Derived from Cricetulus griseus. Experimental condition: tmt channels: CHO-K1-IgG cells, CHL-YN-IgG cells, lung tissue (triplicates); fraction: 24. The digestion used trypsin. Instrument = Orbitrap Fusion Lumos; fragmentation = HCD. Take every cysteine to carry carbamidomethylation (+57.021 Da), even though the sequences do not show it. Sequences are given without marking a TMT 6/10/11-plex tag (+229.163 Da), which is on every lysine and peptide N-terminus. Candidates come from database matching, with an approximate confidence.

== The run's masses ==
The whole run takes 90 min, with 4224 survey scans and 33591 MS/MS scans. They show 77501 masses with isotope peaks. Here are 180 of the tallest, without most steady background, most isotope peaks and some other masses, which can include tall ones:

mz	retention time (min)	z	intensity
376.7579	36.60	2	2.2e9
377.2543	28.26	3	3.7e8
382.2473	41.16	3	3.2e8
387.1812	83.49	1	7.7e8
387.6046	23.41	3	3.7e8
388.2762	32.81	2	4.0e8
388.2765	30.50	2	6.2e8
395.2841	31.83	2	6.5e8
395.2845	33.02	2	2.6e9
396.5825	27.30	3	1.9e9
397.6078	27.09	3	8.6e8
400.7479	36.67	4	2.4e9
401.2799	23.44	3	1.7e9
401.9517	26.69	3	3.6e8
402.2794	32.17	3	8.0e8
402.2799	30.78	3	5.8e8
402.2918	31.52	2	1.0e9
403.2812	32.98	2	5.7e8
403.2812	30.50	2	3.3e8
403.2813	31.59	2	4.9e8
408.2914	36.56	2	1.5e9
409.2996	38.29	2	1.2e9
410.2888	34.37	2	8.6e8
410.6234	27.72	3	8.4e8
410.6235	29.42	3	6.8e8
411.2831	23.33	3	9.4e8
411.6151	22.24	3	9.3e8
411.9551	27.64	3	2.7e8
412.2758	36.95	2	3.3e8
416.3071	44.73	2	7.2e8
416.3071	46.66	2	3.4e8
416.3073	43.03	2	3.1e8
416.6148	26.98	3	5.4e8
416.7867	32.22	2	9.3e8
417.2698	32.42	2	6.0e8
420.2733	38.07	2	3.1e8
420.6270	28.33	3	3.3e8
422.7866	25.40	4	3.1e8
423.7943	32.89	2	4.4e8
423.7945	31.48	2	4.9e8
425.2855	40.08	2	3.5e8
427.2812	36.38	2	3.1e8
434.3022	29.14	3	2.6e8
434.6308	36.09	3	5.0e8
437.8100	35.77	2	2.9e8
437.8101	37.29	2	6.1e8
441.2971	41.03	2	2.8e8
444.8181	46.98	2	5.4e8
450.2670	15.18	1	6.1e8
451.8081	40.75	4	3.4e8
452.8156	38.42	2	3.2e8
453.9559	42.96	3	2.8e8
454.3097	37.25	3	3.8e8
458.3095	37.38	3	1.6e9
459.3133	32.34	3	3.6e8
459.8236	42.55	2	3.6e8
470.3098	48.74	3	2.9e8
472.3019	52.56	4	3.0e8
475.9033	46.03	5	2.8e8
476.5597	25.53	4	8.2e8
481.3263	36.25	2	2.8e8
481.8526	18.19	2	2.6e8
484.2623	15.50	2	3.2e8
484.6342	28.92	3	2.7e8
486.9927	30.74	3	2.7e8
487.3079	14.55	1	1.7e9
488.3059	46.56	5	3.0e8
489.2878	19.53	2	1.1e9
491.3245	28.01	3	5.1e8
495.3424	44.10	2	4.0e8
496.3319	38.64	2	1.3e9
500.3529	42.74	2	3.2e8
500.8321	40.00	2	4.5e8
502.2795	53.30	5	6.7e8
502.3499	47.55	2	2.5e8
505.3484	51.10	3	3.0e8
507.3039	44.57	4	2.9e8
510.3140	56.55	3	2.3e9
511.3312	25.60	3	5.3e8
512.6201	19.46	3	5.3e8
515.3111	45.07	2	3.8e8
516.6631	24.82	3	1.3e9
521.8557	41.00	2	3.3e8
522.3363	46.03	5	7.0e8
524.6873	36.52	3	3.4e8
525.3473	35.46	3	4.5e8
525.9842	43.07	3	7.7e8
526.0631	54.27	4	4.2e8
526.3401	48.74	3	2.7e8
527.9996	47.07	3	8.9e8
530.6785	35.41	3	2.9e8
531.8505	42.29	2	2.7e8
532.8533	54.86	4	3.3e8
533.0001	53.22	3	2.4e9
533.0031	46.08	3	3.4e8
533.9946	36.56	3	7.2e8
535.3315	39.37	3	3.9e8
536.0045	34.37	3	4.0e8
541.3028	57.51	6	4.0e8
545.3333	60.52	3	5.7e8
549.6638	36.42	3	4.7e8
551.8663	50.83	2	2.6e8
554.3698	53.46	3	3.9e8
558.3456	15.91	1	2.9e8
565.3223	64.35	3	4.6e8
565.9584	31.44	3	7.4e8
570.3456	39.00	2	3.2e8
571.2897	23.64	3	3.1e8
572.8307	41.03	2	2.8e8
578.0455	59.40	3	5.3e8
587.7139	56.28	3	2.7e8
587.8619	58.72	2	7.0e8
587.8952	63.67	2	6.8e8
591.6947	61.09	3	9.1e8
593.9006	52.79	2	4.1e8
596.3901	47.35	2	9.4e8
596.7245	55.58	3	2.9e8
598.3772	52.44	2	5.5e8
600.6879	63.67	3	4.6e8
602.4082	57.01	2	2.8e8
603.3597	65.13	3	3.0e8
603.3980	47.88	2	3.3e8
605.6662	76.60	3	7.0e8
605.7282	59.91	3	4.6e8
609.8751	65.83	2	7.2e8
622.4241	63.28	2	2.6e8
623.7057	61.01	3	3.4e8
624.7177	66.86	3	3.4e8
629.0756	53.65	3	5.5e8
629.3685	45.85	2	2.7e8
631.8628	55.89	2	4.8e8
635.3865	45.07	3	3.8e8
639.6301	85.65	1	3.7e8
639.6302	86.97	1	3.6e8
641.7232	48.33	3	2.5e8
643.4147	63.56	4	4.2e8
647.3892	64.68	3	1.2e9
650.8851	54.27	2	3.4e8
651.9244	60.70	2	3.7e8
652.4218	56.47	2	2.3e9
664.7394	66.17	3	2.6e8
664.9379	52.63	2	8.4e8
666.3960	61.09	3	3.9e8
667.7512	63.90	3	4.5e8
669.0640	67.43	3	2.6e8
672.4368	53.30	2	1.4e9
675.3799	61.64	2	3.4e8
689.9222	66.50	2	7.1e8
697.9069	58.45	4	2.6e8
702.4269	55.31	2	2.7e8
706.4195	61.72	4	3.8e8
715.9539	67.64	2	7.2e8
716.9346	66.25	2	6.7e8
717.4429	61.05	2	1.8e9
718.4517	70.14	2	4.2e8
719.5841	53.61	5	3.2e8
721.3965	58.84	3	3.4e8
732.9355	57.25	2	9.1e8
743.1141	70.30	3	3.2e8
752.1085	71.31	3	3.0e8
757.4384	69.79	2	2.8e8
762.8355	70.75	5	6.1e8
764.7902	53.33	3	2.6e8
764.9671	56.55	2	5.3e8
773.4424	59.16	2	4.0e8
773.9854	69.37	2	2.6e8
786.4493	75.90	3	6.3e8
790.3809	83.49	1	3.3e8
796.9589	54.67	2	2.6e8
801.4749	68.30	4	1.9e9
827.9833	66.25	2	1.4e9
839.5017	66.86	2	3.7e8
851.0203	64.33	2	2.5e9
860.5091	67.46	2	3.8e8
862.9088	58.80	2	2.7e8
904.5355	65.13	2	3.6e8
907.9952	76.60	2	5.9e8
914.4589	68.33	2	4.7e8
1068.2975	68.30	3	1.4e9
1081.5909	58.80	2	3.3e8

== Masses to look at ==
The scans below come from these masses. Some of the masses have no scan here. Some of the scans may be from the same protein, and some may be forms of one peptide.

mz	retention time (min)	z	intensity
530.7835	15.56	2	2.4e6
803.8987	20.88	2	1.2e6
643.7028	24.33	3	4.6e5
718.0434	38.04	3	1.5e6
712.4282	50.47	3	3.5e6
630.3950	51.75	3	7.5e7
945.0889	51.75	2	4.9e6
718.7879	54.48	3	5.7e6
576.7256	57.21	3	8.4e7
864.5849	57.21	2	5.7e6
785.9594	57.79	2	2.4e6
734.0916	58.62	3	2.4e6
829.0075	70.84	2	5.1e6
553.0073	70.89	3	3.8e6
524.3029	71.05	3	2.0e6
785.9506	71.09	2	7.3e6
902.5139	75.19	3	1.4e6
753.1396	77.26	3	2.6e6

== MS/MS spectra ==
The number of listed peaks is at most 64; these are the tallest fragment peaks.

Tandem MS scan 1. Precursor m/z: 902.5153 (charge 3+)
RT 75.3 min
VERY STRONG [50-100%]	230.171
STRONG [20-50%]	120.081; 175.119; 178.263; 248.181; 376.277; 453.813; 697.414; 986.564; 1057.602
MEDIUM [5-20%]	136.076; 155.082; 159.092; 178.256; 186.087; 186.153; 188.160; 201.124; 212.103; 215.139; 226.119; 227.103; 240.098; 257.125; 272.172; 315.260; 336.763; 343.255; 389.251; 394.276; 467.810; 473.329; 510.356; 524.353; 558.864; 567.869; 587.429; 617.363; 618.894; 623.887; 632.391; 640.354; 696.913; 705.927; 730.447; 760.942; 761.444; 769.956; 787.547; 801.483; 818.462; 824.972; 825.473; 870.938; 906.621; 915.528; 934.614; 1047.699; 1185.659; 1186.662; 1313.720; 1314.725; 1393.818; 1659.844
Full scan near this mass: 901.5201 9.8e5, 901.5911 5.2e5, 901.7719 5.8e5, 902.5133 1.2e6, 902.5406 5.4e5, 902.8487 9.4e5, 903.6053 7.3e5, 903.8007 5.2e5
Proposed peptide: KLSFLSEEQQAANALVETIR
ID confidence: very high
Runners-up: -
Fragment assignments: 120.081 is imm(F), 175.119 is y1+, 230.171 is intact tag, 257.125 is int AAN, 389.251 is y3+, 394.276 is b3++, 467.810 is b4++, 524.353 is b5++, 558.864 is b6-H2O++, 567.869 is b6++, 587.429 is b1+, 617.363 is y5+, 632.391 is b7++, 696.913 is b8++, 697.414 is b8++ iso1, 730.447 is y6+, 760.942 is b9++, 761.444 is b9++ iso1, 787.547 is b3+, 801.483 is y7+, 824.972 is b10++, 825.473 is b10++ iso1, 906.621 is a4+, 915.528 is y8+, 934.614 is b4+, 986.564 is y9+, 1047.699 is b5+, 1057.602 is y10+, 1185.659 is y11+, 1186.662 is y11+ iso1, 1313.720 is y12+, 1314.725 is y12+ iso1

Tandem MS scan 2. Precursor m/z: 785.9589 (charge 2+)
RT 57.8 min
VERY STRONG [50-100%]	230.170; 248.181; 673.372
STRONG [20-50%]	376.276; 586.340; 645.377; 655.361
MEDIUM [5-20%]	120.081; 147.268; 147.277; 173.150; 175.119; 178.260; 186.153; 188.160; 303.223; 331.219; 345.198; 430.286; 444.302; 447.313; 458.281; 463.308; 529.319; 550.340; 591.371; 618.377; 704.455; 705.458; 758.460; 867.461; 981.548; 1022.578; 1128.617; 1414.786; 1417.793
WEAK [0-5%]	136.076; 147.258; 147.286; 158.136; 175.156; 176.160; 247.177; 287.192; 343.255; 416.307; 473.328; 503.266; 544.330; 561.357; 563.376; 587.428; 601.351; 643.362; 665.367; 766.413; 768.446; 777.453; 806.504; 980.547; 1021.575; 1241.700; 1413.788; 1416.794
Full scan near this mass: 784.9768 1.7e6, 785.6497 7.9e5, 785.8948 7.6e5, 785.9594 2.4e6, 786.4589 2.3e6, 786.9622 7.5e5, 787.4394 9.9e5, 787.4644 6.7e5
Proposed peptide: TLFITTDSSK
ID confidence: very high
Runners-up: -
Fragment assignments: 120.081 is imm(F), 230.170 is intact tag, 303.223 is a1+, 331.219 is b1+, 376.276 is y1+, 416.307 is a2+, 444.302 is b2+, 463.308 is y2+, 550.340 is y3+, 563.376 is a3+, 591.371 is b3+, 665.367 is y4+, 704.455 is b4+, 766.413 is y5+, 867.461 is y6+, 980.547 is y7+, 981.548 is y7+ iso1, 1021.575 is b7+

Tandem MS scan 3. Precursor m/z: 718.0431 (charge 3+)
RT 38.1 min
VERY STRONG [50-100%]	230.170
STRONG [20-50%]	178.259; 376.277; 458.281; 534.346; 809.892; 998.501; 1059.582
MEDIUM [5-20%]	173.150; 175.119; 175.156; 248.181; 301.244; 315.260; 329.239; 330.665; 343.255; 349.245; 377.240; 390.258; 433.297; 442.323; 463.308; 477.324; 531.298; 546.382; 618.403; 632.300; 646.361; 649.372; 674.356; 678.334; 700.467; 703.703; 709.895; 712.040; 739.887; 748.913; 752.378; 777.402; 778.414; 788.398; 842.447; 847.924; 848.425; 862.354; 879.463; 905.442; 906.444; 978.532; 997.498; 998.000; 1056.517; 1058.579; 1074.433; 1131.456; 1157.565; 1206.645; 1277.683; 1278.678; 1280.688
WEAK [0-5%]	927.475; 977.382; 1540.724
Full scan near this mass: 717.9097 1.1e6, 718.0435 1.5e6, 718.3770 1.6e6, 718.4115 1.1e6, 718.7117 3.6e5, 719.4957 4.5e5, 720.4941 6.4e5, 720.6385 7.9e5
Proposed peptide: LDSENRETVTEDASK
ID confidence: very high
Runners-up: -
Fragment assignments: 230.170 is intact tag, 315.260 is a1+, 343.255 is b1+, 376.277 is y1+, 458.281 is b2+, 463.308 is y2+, 534.346 is y3+, 646.361 is a4+, 649.372 is y4+, 674.356 is b4+, 712.040 is precursor-H2O+++, 739.887 is y11++, 752.378 is b11++, 778.414 is y5+, 788.398 is b5+, 809.892 is b12++, 847.924 is y13++, 848.425 is y13++ iso1, 879.463 is y6+, 905.442 is y14++, 927.475 is b6-NH3+, 978.532 is y7+, 1056.517 is b7-NH3+, 1157.565 is b8-NH3+

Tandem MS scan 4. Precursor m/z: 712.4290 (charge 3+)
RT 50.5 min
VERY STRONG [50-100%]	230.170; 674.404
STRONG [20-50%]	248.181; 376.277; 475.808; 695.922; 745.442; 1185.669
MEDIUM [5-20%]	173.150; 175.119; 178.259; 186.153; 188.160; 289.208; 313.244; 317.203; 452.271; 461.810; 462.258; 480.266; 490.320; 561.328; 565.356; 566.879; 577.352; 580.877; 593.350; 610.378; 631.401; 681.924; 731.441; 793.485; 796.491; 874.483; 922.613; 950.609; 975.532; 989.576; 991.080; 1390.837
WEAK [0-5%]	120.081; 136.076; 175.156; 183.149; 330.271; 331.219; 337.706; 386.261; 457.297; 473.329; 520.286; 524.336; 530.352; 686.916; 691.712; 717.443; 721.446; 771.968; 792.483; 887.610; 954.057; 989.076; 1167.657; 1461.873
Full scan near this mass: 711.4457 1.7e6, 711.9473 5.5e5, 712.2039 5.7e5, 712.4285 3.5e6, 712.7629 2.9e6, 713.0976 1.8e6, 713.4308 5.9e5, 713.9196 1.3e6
Proposed peptide: SYLKPITEAPSNK
ID confidence: very high
Runners-up: -
Fragment assignments: 136.076 is imm(Y), 230.170 is intact tag, 289.208 is a1+, 317.203 is b1+, 337.706 is y4++, 376.277 is y1+, 452.271 is a2+, 462.258 is b2-H2O+, 475.808 is b4++, 480.266 is b2+, 490.320 is y2+, 524.336 is b5++, 565.356 is a3+, 577.352 is y3+, 580.877 is b6++, 593.350 is b3+, 631.401 is b7++, 674.404 is y4+, 686.916 is b8-H2O++, 695.922 is b8++, 731.441 is b9++, 745.442 is y5+, 771.968 is y10++, 874.483 is y6+, 922.613 is a4+, 950.609 is b4+, 975.532 is y7+, 1167.657 is y9-H2O+, 1185.669 is y9+, 1390.837 is b8+, 1461.873 is b9+

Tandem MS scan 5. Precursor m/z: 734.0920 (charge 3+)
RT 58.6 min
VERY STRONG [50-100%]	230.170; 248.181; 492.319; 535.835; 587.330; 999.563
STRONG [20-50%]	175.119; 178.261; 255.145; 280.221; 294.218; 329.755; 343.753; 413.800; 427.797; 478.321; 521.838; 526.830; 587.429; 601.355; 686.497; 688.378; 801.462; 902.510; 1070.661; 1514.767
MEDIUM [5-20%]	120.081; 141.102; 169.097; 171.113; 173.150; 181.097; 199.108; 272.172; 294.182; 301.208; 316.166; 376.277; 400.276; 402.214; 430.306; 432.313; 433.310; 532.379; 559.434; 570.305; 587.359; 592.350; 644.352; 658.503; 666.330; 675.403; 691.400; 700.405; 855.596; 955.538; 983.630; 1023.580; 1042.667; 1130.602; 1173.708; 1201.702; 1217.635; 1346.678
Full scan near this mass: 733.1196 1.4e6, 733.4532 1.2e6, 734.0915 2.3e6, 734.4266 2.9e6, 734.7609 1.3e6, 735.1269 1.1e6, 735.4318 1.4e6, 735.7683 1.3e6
Proposed peptide: KVPAESMPTLTPAFPR
ID confidence: very high
Runners-up: -
Fragment assignments: 120.081 is imm(F), 141.102 is int PA-CO, 169.097 is int PA, 171.113 is int PT-CO, 175.119 is y1+, 181.097 is int PT-H2O, 199.108 is int PT, 230.170 is intact tag, 255.145 is y2-NH3+, 272.172 is y2+, 294.218 is b1++, 316.166 is int PAF, 343.753 is b2++, 402.214 is y3-NH3+, 427.797 is b4++, 492.319 is b5++, 526.830 is b6-H2O++, 535.835 is b6++, 559.434 is a1+, 570.305 is y5-NH3+, 587.330 is y5+, 587.429 is b1+, 592.350 is b7-H2O++, 601.355 is b7++, 658.503 is a2+, 686.497 is b2+, 688.378 is y6+, 691.400 is b9-H2O++, 700.405 is b9++, 801.462 is y7+, 902.510 is y8+, 983.630 is b5+, 999.563 is y9+, 1042.667 is a6+, 1070.661 is b6+, 1130.602 is y10+, 1173.708 is a7+, 1201.702 is b7+, 1217.635 is y11+, 1346.678 is y12+, 1514.767 is y14+

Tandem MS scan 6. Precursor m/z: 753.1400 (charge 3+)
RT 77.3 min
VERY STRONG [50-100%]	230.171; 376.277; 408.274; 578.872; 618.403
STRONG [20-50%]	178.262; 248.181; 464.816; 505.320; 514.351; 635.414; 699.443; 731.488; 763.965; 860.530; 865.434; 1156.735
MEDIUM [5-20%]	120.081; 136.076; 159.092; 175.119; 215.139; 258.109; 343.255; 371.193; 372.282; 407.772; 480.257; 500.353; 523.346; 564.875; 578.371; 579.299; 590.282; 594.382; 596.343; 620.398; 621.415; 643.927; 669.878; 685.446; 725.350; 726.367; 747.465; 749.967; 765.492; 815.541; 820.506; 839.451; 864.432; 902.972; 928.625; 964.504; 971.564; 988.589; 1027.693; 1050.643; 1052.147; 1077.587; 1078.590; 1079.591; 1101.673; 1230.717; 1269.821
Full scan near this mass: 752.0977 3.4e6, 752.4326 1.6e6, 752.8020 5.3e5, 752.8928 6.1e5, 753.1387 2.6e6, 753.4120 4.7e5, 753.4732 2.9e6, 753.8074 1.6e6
Proposed peptide: LKDLVELQEILEK
ID confidence: very high
Runners-up: -
Fragment assignments: 230.171 is intact tag, 258.109 is int QE, 343.255 is b1+, 371.193 is int ELQ, 376.277 is y1+, 408.274 is b3++, 464.816 is b4++, 505.320 is y2+, 514.351 is b5++, 578.872 is b6++, 618.403 is y3+, 635.414 is b7++, 685.446 is int KDLV, 699.443 is b8++, 731.488 is y4+, 747.465 is precursor-NH3+++, 763.965 is b9++, 815.541 is b3+, 820.506 is b10++, 860.530 is y5+, 928.625 is b4+, 971.564 is y6-NH3+, 988.589 is y6+, 1027.693 is b5+, 1101.673 is y7+, 1156.735 is b6+, 1230.717 is y8+, 1269.821 is b7+

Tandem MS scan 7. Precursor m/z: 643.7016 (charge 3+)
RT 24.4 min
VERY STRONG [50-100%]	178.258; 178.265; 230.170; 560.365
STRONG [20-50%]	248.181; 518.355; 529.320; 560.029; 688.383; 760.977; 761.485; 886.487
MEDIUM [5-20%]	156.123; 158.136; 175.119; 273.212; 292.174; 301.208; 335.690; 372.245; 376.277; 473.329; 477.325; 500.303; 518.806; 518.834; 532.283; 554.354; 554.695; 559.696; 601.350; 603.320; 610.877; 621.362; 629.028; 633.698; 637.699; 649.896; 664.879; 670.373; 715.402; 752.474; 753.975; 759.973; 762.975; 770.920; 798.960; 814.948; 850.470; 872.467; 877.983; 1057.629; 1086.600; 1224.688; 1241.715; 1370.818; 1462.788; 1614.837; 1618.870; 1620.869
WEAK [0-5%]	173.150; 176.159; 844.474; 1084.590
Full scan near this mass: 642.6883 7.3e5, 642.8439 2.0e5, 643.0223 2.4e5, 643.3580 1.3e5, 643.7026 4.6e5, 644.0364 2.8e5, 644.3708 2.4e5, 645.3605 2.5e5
Proposed peptide: AAQTSPSPKAGAATGR
ID confidence: very high
Runners-up: -
Fragment assignments: 175.119 is y1+, 230.170 is intact tag, 273.212 is a1+, 301.208 is b1+, 372.245 is b2+, 500.303 is b3+, 529.320 is y9++, 532.283 is y6+, 601.350 is b4+, 603.320 is y7+, 621.362 is y11++, 637.699 is precursor-H2O+++, 664.879 is y12++, 670.373 is b5-H2O+, 688.383 is b5+, 715.402 is y13++, 770.920 is y14-NH3++, 798.960 is b13++, 814.948 is y15++, 844.474 is a7+, 872.467 is b7+, 1057.629 is y9+, 1224.688 is y11-NH3+, 1241.715 is y11+

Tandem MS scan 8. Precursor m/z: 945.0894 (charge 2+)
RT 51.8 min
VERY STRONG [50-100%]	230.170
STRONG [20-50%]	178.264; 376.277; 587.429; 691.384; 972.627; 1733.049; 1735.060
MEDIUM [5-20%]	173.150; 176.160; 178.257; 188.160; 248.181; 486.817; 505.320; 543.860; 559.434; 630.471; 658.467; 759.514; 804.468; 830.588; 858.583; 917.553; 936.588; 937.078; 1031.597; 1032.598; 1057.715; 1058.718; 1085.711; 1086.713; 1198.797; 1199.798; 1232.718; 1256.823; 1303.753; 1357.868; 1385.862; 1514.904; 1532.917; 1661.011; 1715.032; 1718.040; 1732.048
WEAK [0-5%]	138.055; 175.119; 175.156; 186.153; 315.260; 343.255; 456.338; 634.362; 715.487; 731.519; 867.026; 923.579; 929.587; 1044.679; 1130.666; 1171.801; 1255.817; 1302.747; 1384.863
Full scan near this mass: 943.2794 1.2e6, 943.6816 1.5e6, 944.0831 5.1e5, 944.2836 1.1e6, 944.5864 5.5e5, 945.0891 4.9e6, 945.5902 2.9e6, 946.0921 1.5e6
Proposed peptide: KATVNLLGEEK
ID confidence: very high
Runners-up: -
Fragment assignments: 230.170 is intact tag, 376.277 is y1+, 486.817 is b5++, 505.320 is y2+, 559.434 is a1+, 587.429 is b1+, 630.471 is a2+, 634.362 is y3+, 658.467 is b2+, 691.384 is y4+, 731.519 is a3+, 759.514 is b3+, 804.468 is y5+, 830.588 is a4+, 858.583 is b4+, 917.553 is y6+, 972.627 is b5+, 1031.597 is y7+, 1032.598 is y7+ iso1, 1057.715 is a6+, 1058.718 is a6+ iso1, 1085.711 is b6+, 1086.713 is b6+ iso1, 1130.666 is y8+, 1198.797 is b7+, 1255.817 is b8+, 1256.823 is b8+ iso1, 1302.747 is y10+, 1384.863 is b9+

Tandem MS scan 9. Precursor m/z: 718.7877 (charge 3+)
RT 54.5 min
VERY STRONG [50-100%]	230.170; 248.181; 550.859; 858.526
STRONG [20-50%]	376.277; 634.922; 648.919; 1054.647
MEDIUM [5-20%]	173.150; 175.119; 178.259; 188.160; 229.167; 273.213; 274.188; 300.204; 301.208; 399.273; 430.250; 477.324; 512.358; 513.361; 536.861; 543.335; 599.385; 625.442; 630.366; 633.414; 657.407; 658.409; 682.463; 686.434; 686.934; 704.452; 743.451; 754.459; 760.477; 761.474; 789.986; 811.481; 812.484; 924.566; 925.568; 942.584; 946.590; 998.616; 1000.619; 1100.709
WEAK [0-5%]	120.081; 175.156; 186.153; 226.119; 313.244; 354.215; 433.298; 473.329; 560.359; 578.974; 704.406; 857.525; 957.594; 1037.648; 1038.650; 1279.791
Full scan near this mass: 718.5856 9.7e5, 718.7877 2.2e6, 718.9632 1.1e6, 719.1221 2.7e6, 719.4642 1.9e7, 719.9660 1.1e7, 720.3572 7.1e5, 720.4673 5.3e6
Proposed peptide: AELSLKPVPGAGVTK
ID confidence: very high
Runners-up: -
Fragment assignments: 226.119 is int PGA, 230.170 is intact tag, 273.213 is a1+, 301.208 is b1+, 376.277 is y1+, 430.250 is b2+, 477.324 is y2+, 543.335 is b3+, 550.859 is b6++, 599.385 is b7++, 630.366 is b4+, 633.414 is y4+, 648.919 is b8++, 686.434 is y5-H2O+, 704.452 is y5+, 743.451 is b5+, 761.474 is y6+, 789.986 is b12++, 858.526 is y7+, 957.594 is y8+, 1054.647 is y9+, 1100.709 is b6+

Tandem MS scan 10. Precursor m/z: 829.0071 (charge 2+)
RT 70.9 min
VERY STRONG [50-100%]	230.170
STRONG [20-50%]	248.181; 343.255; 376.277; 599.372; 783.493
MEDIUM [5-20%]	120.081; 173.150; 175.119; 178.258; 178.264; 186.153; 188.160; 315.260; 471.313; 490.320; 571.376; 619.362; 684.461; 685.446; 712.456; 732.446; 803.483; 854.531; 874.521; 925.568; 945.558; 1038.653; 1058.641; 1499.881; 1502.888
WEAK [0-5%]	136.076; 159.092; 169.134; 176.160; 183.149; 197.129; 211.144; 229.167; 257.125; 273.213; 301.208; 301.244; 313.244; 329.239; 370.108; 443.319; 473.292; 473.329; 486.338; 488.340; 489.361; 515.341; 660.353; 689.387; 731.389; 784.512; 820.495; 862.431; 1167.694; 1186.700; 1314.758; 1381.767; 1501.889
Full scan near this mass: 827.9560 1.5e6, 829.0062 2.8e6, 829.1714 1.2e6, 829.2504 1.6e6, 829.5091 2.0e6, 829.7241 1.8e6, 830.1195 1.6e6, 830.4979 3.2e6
Proposed peptide: LQQIAAALENK
ID confidence: very high
Runners-up: -
Fragment assignments: 230.170 is intact tag, 257.125 is int QQ, 315.260 is a1+, 343.255 is b1+, 376.277 is y1+, 443.319 is a2+, 471.313 is b2+, 473.292 is y2-NH3+, 490.320 is y2+, 571.376 is a3+, 599.372 is b3+, 619.362 is y3+, 684.461 is a4+, 712.456 is b4+, 732.446 is y4+, 783.493 is b5+, 803.483 is y5+, 820.495 is precursor-NH3++, 854.531 is b6+, 874.521 is y6+, 925.568 is b7+, 945.558 is y7+, 1038.653 is b8+, 1058.641 is y8+, 1167.694 is b9+, 1186.700 is y9+, 1314.758 is y10+

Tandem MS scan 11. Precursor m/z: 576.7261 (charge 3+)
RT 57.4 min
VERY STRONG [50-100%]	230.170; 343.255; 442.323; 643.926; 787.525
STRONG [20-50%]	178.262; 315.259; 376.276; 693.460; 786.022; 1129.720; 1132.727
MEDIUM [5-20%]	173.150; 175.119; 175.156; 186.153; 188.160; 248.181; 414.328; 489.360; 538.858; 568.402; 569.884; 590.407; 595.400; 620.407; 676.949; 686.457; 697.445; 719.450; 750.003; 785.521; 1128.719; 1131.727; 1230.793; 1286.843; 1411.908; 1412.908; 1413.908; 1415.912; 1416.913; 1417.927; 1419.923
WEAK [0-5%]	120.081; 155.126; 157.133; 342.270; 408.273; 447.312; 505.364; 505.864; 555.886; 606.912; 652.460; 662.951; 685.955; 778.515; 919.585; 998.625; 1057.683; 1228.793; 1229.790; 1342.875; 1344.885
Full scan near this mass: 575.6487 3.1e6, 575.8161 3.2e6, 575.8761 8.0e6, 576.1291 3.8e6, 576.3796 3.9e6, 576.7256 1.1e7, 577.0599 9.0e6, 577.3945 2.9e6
Proposed peptide: LVPLKETIK
ID confidence: very high
Runners-up: -
Fragment assignments: 230.170 is intact tag, 315.259 is a1+, 343.255 is b1+, 376.276 is y1+, 414.328 is a2+, 442.323 is b2+, 489.360 is y2+, 505.364 is b5++, 505.864 is b5++ iso1, 538.858 is y5++, 568.402 is int PLK, 569.884 is b6++, 590.407 is y3+, 595.400 is y6++, 620.407 is b7++, 643.926 is y7++, 652.460 is b4+, 676.949 is b8++, 693.460 is y8++, 697.445 is int PLKE, 719.450 is y4+, 1286.843 is y7+

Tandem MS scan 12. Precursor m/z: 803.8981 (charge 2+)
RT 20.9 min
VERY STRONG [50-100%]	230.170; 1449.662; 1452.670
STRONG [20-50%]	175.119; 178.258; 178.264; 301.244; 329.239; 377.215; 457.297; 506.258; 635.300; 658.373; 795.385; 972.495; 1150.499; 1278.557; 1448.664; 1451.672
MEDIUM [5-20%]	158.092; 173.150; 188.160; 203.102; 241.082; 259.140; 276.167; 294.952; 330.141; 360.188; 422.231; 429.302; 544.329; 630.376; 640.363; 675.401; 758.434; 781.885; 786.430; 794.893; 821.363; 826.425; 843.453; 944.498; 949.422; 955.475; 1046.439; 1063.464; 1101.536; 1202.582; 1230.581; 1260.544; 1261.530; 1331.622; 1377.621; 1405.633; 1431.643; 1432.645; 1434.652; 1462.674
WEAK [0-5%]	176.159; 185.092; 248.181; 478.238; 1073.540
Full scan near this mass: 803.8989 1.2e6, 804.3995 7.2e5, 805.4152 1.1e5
Proposed peptide: unidentified

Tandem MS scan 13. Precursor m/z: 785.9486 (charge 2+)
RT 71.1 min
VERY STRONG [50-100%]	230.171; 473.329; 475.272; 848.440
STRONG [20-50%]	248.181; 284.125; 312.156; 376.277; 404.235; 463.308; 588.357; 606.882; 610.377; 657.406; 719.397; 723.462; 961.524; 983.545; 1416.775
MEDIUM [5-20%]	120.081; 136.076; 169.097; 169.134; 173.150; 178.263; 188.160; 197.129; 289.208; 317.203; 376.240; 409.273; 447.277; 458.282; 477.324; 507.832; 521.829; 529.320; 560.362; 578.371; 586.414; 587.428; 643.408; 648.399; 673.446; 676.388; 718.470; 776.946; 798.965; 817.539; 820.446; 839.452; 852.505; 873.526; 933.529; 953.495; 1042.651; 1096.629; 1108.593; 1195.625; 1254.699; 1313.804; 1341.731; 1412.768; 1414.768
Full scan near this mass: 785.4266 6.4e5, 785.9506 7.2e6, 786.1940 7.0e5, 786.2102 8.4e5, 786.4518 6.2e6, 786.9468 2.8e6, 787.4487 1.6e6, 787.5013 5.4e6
Proposed peptide: SSAIMEIFSK
ID confidence: very high
Runners-up: -
Fragment assignments: 120.081 is imm(F), 230.171 is intact tag, 289.208 is a1+, 317.203 is b1+, 376.240 is a2+, 376.277 is y1+, 404.235 is b2+, 447.277 is a3+, 463.308 is y2+, 475.272 is b3+, 560.362 is a4+, 588.357 is b4+, 610.377 is y3+, 719.397 is b5+, 723.462 is y4+, 776.946 is precursor-H2O++, 820.446 is a6+, 848.440 is b6+, 852.505 is y5+, 933.529 is a7+, 961.524 is b7+, 983.545 is y6+, 1096.629 is y7+, 1108.593 is b8+, 1195.625 is b9+, 1254.699 is y9+

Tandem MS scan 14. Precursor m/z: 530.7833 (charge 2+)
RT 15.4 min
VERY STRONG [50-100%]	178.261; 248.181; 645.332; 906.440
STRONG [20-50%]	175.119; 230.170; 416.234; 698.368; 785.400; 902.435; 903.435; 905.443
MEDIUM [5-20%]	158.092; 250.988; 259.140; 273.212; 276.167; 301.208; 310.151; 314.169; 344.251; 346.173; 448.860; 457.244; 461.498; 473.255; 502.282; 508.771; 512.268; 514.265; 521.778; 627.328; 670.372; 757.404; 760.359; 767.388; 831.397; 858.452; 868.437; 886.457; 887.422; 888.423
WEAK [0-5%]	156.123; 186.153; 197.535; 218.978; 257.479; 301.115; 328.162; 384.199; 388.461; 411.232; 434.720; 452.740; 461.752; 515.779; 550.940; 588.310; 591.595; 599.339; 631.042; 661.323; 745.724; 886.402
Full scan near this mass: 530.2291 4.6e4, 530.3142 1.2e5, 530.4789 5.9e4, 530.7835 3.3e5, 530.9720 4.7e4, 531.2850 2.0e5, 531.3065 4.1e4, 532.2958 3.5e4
Proposed peptide: ADGGPASTR
ID confidence: very high
Runners-up: -
Fragment assignments: 158.092 is y1-NH3+, 175.119 is y1+, 230.170 is intact tag, 259.140 is y2-NH3+, 273.212 is a1+, 276.167 is y2+, 301.208 is b1+, 346.173 is y3-NH3+, 416.234 is b2+, 473.255 is b3+, 512.268 is b4-H2O+, 514.265 is y5-NH3+, 521.778 is precursor-H2O++, 588.310 is y6+, 599.339 is a5+, 627.328 is b5+, 645.332 is y7+, 670.372 is a6+, 698.368 is b6+, 757.404 is a7+, 760.359 is y8+, 767.388 is b7-H2O+, 785.400 is b7+, 868.437 is b8-H2O+

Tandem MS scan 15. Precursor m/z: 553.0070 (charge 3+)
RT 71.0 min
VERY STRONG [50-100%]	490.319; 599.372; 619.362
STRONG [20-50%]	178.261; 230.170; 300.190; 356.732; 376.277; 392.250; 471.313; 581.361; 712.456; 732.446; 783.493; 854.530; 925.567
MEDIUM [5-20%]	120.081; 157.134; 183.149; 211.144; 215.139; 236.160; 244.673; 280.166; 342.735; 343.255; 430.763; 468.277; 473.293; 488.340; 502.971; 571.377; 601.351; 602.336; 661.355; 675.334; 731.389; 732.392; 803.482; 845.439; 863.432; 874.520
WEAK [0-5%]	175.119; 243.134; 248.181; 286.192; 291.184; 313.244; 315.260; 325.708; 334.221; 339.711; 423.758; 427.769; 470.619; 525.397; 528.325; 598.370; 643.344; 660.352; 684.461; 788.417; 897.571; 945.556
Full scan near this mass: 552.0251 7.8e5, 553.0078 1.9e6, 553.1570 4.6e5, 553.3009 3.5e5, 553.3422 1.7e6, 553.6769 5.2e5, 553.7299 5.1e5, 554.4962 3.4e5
Same neutral mass as scan 10, at another charge and at about the same time. Shared peaks include that scan's b7+, y1+, y2+, y3+, y4+, y5+, y6+ and y7+.
Proposed peptide: LQQIAAALENK
ID confidence: very high
Runners-up: -
Fragment assignments: 215.139 is int LE-CO, 230.170 is intact tag, 243.134 is int LE, 315.260 is a1+, 343.255 is b1+, 376.277 is y1+, 471.313 is b2+, 473.293 is y2-NH3+, 490.319 is y2+, 571.377 is a3+, 581.361 is b3-H2O+, 599.372 is b3+, 601.351 is y3-H2O+, 602.336 is y3-NH3+, 619.362 is y3+, 684.461 is a4+, 712.456 is b4+, 732.446 is y4+, 783.493 is b5+, 803.482 is y5+, 854.530 is b6+, 874.520 is y6+, 897.571 is a7+, 925.567 is b7+, 945.556 is y7+

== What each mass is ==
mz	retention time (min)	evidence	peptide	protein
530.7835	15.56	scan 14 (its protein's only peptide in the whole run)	ADGGPASTR	Slc15a4 (rests on one peptide)
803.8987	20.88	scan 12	no label	-
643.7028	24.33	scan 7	AAQTSPSPKAGAATGR	Atp5f1b
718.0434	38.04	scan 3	LDSENRETVTEDASK	Fancd2
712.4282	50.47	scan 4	SYLKPITEAPSNK	Dennd4c
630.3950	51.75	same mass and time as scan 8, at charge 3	KATVNLLGEEK	Reep5
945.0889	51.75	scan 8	KATVNLLGEEK	Reep5
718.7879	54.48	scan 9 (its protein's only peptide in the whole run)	AELSLKPVPGAGVTK	Zc3h7a (rests on one peptide)
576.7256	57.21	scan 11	LVPLKETIK	Atp5f1b
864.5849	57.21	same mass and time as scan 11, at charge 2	LVPLKETIK	Atp5f1b
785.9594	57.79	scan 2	TLFITTDSSK	Kdm3b
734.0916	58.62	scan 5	KVPAESMPTLTPAFPR	Kdm3b
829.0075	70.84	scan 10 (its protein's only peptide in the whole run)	LQQIAAALENK	Plxnb2 (rests on one peptide)
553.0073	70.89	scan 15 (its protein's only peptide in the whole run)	LQQIAAALENK	Plxnb2 (rests on one peptide)
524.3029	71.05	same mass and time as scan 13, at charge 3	SSAIMEIFSK	Lima1
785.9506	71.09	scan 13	SSAIMEIFSK	Lima1
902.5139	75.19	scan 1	KLSFLSEEQQAANALVETIR	Dennd4c
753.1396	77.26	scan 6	LKDLVELQEILEK	Fancd2

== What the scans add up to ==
- Scans 1 and 4: 2 peptides of DENN domain-containing protein 4C isoform X3 (Dennd4c, A0A9J7FFS4). These scans cover residues 578-590 and 1848-1867 of its 1960 residues.
- Scans 2 and 5: 2 peptides of Lysine-specific demethylase (Kdm3b, A0A8C2QJB0). These scans cover residues 590-605 and 689-698 of its 1761 residues.
- Scans 3 and 6: 2 peptides of Fanconi anemia group D2 protein isoform X1 (Fancd2, A0A9J7GFM5). These scans cover residues 8-22 and 814-826 of its 1470 residues.
- Scans 7 and 11: 2 peptides of ATP synthase subunit beta (Atp5f1b, A0A8C2MCJ6). These scans cover residues 47-62 and 481-489 of its 529 residues.